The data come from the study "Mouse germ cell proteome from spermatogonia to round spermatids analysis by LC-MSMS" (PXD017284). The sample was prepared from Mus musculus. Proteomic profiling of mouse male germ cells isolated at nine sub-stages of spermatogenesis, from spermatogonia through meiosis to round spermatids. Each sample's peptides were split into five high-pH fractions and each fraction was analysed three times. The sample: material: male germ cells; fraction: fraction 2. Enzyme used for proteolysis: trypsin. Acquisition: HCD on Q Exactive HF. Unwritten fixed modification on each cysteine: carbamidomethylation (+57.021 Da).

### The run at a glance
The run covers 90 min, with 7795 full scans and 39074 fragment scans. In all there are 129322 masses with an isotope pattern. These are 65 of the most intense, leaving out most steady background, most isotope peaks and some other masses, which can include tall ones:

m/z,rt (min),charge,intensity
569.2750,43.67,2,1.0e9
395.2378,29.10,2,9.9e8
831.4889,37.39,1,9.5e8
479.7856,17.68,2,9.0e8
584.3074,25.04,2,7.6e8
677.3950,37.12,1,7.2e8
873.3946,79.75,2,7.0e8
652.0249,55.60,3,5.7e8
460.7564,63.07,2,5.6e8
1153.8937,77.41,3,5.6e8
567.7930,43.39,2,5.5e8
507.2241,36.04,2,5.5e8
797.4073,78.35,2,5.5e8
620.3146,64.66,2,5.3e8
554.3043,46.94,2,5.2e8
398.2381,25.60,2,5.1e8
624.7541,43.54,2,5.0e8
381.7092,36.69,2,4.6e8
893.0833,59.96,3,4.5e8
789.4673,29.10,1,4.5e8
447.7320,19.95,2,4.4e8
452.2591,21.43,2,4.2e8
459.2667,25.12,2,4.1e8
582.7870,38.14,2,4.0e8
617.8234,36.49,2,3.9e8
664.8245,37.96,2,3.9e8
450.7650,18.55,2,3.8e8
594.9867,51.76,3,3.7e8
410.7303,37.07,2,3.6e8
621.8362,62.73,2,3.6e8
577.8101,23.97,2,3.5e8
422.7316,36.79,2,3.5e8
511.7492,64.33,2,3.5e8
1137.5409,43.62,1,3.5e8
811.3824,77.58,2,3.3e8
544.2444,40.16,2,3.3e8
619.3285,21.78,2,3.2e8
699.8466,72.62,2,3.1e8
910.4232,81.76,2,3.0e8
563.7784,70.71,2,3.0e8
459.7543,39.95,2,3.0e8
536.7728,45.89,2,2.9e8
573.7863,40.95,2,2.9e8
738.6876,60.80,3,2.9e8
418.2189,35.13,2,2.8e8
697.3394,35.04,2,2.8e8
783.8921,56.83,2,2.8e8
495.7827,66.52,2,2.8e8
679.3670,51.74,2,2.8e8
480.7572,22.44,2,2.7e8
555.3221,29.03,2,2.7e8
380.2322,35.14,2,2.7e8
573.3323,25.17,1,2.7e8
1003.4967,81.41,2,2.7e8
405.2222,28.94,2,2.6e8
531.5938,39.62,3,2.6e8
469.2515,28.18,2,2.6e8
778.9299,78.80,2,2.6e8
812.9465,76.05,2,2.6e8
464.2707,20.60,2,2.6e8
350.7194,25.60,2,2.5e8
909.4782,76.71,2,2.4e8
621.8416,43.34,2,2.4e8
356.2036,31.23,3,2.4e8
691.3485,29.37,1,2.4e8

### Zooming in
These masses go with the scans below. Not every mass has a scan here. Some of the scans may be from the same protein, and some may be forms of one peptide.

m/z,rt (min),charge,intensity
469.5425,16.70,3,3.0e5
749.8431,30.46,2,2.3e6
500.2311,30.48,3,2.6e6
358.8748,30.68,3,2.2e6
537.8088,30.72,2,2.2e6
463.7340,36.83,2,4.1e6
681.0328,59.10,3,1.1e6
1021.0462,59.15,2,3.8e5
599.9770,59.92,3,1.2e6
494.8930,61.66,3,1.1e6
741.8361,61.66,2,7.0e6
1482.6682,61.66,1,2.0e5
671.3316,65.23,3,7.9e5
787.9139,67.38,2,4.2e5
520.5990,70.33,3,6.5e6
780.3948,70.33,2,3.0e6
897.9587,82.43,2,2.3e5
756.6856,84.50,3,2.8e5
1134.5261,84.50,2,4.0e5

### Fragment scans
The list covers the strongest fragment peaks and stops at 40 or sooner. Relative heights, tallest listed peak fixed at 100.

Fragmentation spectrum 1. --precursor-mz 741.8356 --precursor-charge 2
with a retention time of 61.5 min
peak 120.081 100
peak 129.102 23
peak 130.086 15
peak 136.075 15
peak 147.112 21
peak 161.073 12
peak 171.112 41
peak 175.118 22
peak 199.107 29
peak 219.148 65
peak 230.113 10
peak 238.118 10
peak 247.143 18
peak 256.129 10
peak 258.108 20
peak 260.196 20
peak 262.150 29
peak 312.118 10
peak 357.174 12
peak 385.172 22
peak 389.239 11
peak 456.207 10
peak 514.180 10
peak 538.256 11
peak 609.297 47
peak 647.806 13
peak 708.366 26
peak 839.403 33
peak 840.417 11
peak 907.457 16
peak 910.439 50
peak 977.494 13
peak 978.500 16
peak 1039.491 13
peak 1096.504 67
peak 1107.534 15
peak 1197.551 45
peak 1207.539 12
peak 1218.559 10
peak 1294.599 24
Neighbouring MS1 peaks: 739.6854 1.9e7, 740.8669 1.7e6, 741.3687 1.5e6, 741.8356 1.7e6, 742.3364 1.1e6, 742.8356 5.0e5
What each peak is:
  120.081 immonium F
  161.073 a2
  171.112 internal VA
  175.118 y1
  199.107 internal PT
  238.118 internal PTG-H2O
  256.129 internal PTG
  258.108 internal GEA
  262.150 y2
  385.172 internal PTGE
  456.207 internal PTGEA
  538.256 y4
  609.297 y5
  647.806 y12^2
  708.366 y6
  839.403 y7
  910.439 y8
  1039.491 y9
  1096.504 y10
  1197.551 y11
  1294.599 y12
Best candidate: GMPTGEAMVAFESR
Chance of being right: 99%
Not ruled out: none in contention
From: RNA-binding protein 12 (Rbm12, Q8R4X3)

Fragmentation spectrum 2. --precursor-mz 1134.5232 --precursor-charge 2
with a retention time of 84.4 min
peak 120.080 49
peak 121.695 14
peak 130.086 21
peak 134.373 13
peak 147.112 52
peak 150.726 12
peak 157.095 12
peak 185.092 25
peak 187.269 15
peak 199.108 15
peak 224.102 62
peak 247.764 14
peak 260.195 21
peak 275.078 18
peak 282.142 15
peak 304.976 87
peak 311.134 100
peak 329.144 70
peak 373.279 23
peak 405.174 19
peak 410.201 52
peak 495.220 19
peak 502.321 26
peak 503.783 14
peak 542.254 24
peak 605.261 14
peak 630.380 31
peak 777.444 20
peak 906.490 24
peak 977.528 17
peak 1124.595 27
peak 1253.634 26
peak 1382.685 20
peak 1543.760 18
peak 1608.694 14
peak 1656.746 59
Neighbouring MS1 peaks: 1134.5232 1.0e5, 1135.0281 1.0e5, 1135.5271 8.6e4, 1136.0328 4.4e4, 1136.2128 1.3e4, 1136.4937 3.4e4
What each peak is:
  120.080 immonium F
  130.086 y1-NH3
  147.112 y1
  157.095 a2
  185.092 b2
  260.195 y2
  275.078 internal NC
  282.142 b3
  329.144 internal PSGS
  373.279 y3
  405.174 internal EFQ
  495.220 b6-H2O
  502.321 y4
  542.254 internal PSGSVN
  630.380 y5
  777.444 y6
  906.490 y7
  977.528 y8
  1124.595 y9
  1253.634 y10
  1382.685 y11
  1656.746 y13
Best candidate: [+42.0106]-AAPSGSVNCEEFAEFQELLK
Chance of being right: 99%
Not ruled out: none in contention
From: Protein MIX23 (Mix23, Q8R3Q6)

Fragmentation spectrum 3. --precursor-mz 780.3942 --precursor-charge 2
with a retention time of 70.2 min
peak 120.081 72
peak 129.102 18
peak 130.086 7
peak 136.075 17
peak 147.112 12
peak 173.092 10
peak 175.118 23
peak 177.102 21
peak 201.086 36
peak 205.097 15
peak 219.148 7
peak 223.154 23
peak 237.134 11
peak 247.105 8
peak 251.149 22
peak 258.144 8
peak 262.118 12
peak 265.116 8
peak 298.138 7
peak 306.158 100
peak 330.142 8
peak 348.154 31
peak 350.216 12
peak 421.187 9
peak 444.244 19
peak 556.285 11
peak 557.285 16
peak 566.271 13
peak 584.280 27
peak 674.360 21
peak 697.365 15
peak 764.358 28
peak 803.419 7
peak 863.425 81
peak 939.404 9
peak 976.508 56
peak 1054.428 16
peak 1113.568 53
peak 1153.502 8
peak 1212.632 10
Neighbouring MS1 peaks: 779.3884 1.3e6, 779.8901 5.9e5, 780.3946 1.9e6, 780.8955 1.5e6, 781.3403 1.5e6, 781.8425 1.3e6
What each peak is:
  120.081 immonium F
  173.092 a2
  175.118 y1
  201.086 b2
  223.154 internal HI-CO
  237.134 internal VH
  251.149 internal HI
  306.158 y2
  330.142 b3-H2O
  348.154 b3
  350.216 internal VHI
  421.187 y3
  556.285 a5
  557.285 y9^2
  566.271 b5-H2O
  584.280 b5
  697.365 b6
  764.358 y6
  863.425 y7
  976.508 y8
  1113.568 y9
  1212.632 y10
Best candidate: EAFVHIVTLEDMR
Chance of being right: 99%
Not ruled out: none in contention
From: RNA-binding protein 12 (Rbm12, Q8R4X3)
Another precursor seems to contribute: GFGFVDFNSEEDAK (2+), giving y1 147.112, b2 205.097, b3 262.118, y8 939.404, y9 1054.428, y10 1153.502

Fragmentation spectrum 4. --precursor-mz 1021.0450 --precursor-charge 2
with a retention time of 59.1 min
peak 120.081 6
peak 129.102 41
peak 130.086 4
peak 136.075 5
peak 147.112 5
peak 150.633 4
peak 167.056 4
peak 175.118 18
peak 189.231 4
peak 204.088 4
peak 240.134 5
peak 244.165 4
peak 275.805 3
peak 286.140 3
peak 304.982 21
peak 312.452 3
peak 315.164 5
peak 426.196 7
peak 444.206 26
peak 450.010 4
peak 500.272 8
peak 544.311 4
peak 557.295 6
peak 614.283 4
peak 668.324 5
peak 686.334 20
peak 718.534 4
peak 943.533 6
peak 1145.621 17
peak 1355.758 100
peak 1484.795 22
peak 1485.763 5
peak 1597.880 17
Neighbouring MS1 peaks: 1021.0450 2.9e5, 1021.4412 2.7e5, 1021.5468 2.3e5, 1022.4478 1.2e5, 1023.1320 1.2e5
What each peak is:
  175.118 y1
  315.164 b3
  426.196 b4-H2O
  444.206 b4
  500.272 internal EKEL
  544.311 y5
  557.295 b5
  668.324 b6-H2O
  686.334 b6
  943.533 y9
  1145.621 y11
  1355.758 y13
  1484.795 y14
  1597.880 y15
Best candidate: GEKELEPITTSQALQIAGR
Chance of being right: 90%
Not ruled out: none in contention
From: ATP-dependent RNA helicase SUPV3L1, mitochondrial (Supv3l1, Q80YD1)

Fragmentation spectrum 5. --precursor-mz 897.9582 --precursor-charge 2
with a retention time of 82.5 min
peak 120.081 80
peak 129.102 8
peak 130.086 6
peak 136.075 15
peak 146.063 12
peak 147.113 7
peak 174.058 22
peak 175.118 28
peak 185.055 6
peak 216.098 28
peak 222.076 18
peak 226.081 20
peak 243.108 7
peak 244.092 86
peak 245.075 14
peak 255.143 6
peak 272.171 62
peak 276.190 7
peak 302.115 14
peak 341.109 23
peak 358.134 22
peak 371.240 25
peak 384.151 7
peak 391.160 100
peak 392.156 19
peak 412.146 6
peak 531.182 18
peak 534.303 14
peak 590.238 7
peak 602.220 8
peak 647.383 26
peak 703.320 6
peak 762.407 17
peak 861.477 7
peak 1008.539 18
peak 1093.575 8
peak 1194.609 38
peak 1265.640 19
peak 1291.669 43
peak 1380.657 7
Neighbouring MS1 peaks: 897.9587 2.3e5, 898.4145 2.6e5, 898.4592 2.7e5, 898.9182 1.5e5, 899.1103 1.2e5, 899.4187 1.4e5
What each peak is:
  120.081 immonium F
  129.102 y1-H2O
  130.086 y1-NH3
  147.113 y1
  216.098 a2
  226.081 b2-H2O
  244.092 b2
  391.160 b3
  1093.575 y9
  1291.669 y11
Best candidate: NEFIPTN[+0.9840]FEILSLEK
Chance of being right: 75%
Not ruled out: none in contention
From: Insulin-degrading enzyme (Ide, Q9JHR7), if the peptide is right

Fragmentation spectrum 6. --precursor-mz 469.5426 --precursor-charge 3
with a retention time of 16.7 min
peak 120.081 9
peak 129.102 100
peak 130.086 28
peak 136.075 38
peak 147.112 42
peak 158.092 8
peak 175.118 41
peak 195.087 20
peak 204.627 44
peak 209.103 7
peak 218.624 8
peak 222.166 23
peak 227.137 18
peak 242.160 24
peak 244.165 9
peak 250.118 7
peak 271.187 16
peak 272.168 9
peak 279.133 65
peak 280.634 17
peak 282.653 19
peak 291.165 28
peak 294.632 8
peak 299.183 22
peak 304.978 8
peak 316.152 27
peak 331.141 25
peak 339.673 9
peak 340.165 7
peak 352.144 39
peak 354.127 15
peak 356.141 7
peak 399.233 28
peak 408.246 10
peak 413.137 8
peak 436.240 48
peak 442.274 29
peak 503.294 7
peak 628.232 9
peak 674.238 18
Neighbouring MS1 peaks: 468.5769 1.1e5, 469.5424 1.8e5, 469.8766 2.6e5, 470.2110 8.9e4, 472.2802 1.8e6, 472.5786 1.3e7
What each peak is: none
Best candidate: unassigned

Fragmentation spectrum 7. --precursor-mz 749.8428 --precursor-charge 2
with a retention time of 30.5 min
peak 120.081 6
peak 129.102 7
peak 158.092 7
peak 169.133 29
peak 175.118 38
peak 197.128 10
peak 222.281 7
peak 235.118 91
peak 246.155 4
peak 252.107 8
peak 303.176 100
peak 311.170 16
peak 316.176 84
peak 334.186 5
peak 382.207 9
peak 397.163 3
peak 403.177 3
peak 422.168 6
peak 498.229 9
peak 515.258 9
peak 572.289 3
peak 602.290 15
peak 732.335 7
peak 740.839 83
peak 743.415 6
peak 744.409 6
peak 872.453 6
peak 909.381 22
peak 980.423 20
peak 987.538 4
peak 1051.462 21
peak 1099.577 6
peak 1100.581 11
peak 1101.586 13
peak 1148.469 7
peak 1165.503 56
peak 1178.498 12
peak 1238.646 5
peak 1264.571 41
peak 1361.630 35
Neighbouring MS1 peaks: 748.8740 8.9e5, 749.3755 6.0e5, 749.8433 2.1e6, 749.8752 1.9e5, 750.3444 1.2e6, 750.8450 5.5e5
What each peak is:
  120.081 immonium F
  158.092 y1-NH3
  169.133 internal PV-CO
  175.118 y1
  197.128 internal PV
  235.118 b2
  246.155 y2
  303.176 y3
  311.170 internal PVN
  316.176 b3-H2O
  334.186 b3
  382.207 internal PVNA
  498.229 y5-NH3
  515.258 y5
  572.289 b6-H2O
  602.290 y6
  740.839 precursor-H2O^2
  909.381 y8
  980.423 y9
  1051.462 y10
  1148.469 y11-NH3
  1165.503 y11
  1178.498 b11-H2O
  1264.571 y12
  1361.630 y13
Best candidate: HPVNAACFSPDGAR
Chance of being right: 99%
Not ruled out: none in contention
From: DNA damage-binding protein 2 (Ddb2, Q99J79)

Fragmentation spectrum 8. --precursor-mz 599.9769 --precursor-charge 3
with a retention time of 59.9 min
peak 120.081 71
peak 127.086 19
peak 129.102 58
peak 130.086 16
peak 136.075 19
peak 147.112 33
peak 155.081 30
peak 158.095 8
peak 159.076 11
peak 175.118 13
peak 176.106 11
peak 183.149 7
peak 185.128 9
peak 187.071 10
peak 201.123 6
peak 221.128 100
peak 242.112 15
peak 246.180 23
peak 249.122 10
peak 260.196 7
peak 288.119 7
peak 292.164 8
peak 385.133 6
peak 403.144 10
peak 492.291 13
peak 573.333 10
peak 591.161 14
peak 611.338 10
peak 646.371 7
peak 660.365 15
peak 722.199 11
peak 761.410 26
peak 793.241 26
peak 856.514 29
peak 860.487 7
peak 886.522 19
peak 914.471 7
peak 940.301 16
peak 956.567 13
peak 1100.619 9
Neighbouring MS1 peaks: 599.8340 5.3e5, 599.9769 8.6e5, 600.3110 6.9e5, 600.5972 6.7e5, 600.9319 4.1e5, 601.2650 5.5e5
What each peak is:
  120.081 immonium F
  129.102 y1-H2O
  130.086 y1-NH3
  136.075 immonium Y
  147.112 y1
  159.076 internal N[+0.9840]A-CO
  185.128 internal IA
  187.071 internal N[+0.9840]A
  221.128 a2
  246.180 y2
  249.122 b2
  288.119 internal N[+0.9840]AT
  292.164 internal YK
  403.144 internal N[+0.9840]ATD
  611.338 internal PIATID
  646.371 y6
  856.514 y8
Best candidate: TFN[+0.9840]ATDYKPIATIDVK
Chance of being right: 80%
Not ruled out: none in contention
From: DDB1- and CUL4-associated factor 1 (Dcaf1, Q80TR8), if the peptide is right

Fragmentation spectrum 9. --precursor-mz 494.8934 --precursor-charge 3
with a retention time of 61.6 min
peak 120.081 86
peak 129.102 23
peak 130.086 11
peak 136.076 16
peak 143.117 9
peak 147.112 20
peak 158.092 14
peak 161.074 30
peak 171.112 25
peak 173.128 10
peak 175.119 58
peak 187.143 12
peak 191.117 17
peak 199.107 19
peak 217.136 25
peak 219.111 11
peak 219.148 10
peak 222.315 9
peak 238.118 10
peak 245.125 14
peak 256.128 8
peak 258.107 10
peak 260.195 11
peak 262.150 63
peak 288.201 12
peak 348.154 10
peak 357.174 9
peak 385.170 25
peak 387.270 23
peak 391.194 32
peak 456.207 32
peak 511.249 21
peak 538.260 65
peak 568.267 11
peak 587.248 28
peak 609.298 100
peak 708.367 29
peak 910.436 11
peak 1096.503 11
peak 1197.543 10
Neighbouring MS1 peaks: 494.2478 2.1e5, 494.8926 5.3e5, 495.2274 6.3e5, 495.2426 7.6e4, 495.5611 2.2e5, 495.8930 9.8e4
Same neutral mass as scan 1, at another charge and at about the same time. Recurring here: scan 1's y1, y2, y4, y5, y6, y8, y10 and y11.
What each peak is:
  120.081 immonium F
  143.117 internal VA-CO
  158.092 y1-NH3
  161.074 a2
  171.112 internal VA
  175.119 y1
  191.117 internal AF-CO
  199.107 internal PT
  219.111 internal AF
  238.118 internal PTG-H2O
  245.125 y2-NH3
  256.128 internal PTG
  258.107 internal GEA
  262.150 y2
  348.154 internal AFE
  385.170 internal PTGE
  391.194 y3
  456.207 internal PTGEA
  538.260 y4
  587.248 internal PTGEAM
  609.298 y5
  708.367 y6
  910.436 y8
  1096.503 y10
  1197.543 y11
Best candidate: GMPTGEAMVAFESR
Chance of being right: 99%
Not ruled out: none in contention
From: RNA-binding protein 12 (Rbm12, Q8R4X3)

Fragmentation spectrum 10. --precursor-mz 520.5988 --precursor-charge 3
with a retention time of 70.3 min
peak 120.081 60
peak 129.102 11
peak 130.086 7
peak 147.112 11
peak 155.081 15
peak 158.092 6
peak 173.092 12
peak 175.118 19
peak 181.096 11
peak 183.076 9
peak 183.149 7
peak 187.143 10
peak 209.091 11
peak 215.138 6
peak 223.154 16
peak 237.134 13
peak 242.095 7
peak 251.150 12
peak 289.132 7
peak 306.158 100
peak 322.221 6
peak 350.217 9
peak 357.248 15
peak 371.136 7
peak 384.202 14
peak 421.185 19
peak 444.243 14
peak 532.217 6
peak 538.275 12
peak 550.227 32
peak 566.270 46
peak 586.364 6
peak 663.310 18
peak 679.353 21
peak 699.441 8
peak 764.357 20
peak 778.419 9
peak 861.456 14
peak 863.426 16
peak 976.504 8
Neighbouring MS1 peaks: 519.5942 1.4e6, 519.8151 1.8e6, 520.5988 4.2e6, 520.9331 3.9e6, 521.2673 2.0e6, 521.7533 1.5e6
The same neutral mass as scan 3, at another charge and at about the same time. The peaks in common include scan 3's y1, y2, y3, y6, y7 and y8.
What each peak is:
  120.081 immonium F
  158.092 y1-NH3
  173.092 a2
  175.118 y1
  183.076 b2-H2O
  187.143 internal TL-CO
  215.138 internal TL
  223.154 internal HI-CO
  237.134 internal VH
  251.150 internal HI
  289.132 y2-NH3
  306.158 y2
  350.217 internal VHI
  384.202 internal FVH
  421.185 y3
  532.217 y4-H2O
  550.227 y4
  566.270 b5-H2O
  663.310 y5
  679.353 b6-H2O
  764.357 y6
  778.419 b7-H2O
  863.426 y7
  976.504 y8
Best candidate: EAFVHIVTLEDMR
Chance of being right: 99%
Not ruled out: none in contention
From: RNA-binding protein 12 (Rbm12, Q8R4X3)

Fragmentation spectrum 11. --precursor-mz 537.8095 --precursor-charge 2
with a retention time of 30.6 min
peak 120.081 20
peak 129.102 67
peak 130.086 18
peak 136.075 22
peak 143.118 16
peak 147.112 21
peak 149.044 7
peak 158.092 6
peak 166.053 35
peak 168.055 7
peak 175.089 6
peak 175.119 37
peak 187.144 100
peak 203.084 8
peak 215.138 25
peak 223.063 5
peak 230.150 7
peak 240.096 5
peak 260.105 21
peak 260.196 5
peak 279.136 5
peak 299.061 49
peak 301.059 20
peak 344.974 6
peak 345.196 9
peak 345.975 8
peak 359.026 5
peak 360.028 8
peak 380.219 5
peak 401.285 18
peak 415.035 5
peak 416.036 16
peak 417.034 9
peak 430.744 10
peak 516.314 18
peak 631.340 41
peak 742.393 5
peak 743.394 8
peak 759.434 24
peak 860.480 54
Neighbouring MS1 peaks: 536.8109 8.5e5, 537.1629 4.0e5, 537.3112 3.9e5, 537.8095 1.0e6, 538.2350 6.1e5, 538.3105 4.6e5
What each peak is:
  158.092 y1-NH3
  175.119 y1
  187.144 a2
  215.138 b2
  230.150 internal TK
  380.219 y6^2
  401.285 y3
  430.744 y7^2
  516.314 y4
  631.340 y5
  759.434 y6
  860.480 y7
Best candidate: TLTKDDIIR
Chance of being right: 99%
Not ruled out: none in contention
From: Insulin-degrading enzyme (Ide, Q9JHR7)

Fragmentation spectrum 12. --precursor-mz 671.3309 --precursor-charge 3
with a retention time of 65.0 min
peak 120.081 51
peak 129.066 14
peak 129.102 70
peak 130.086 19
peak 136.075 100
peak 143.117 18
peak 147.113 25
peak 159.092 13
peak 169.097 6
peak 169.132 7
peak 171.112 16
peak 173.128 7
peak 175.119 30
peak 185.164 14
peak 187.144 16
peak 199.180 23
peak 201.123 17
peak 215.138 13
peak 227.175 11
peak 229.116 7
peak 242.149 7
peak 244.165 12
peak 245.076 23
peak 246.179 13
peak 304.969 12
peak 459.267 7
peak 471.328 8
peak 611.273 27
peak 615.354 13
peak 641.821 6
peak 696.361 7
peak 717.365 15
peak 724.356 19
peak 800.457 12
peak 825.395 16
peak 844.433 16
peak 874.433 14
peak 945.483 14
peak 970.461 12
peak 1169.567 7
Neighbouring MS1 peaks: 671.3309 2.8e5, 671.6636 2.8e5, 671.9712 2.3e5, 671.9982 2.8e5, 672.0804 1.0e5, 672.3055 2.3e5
What each peak is:
  175.119 y1
  245.076 b2
  615.354 y5
  874.433 y8
  1169.567 y11
Best candidate: EDLMGLAIGTHGSN[+0.9840]IQQAR
Chance of being right: 85%
Not ruled out: none in contention
From: RNA-binding protein FXR1 (Fxr1, Q61584)

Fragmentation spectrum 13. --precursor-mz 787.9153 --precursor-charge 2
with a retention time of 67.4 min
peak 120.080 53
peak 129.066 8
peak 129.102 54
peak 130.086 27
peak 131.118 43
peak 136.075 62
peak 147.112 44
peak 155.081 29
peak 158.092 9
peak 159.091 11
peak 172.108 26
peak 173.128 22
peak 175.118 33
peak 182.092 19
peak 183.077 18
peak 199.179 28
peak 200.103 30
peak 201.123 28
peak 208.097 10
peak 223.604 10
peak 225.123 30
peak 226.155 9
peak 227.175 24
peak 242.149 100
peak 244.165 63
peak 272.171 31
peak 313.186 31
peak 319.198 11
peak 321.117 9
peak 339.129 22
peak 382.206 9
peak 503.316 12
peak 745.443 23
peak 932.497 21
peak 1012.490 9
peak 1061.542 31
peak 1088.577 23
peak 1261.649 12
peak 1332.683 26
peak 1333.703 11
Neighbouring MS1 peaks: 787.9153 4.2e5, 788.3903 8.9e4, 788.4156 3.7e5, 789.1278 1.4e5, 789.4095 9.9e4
What each peak is:
  129.102 y1-H2O
  130.086 y1-NH3
  147.112 y1
  225.123 b2-NH3
  242.149 b2
  313.186 b3
  319.198 y3
  382.206 b4-H2O
  503.316 y5
  932.497 y9
  1061.542 y10
  1261.649 y12
  1332.683 y13
Best candidate: LQASLESEVNALATK picked at isotope +1
Chance of being right: 70%
Not ruled out: none in contention
From: Ankycorbin (Rai14, Q9EP71), if the peptide is right

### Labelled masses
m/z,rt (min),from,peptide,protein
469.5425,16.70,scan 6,unlabelled,-
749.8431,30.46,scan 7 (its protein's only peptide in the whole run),HPVNAACFSPDGAR,Ddb2 (rests on one peptide)
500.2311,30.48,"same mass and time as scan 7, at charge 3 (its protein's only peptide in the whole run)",HPVNAACFSPDGAR,Ddb2 (rests on one peptide)
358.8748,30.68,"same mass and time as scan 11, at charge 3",TLTKDDIIR,Ide
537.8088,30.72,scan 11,TLTKDDIIR,Ide
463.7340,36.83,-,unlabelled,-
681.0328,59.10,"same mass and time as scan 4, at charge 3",GEKELEPITTSQALQIAGR,Supv3l1
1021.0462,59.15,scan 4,GEKELEPITTSQALQIAGR,Supv3l1
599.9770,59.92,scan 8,TFN[+0.9840]ATDYKPIATIDVK (uncertain),"Dcaf1, if the peptide is right"
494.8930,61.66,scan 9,GMPTGEAMVAFESR,Rbm12
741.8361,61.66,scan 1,GMPTGEAMVAFESR,Rbm12
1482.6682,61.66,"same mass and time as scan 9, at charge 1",GMPTGEAMVAFESR,Rbm12
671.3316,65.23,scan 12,EDLMGLAIGTHGSN[+0.9840]IQQAR,Fxr1
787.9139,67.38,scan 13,LQASLESEVNALATK picked at isotope +1 (uncertain),"Rai14, if the peptide is right"
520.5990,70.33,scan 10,EAFVHIVTLEDMR,Rbm12
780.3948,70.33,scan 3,EAFVHIVTLEDMR,Rbm12
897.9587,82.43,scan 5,NEFIPTN[+0.9840]FEILSLEK (uncertain),"Ide, if the peptide is right"
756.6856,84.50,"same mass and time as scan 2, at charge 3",[+42.0106]-AAPSGSVNCEEFAEFQELLK,Mix23
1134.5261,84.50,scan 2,[+42.0106]-AAPSGSVNCEEFAEFQELLK,Mix23

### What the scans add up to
- Scans 1, 3, 9 and 10: 2 peptides of RNA-binding protein 12 (Rbm12, Q8R4X3). These scans cover residues 613-625 and 954-967 of its 992 residues.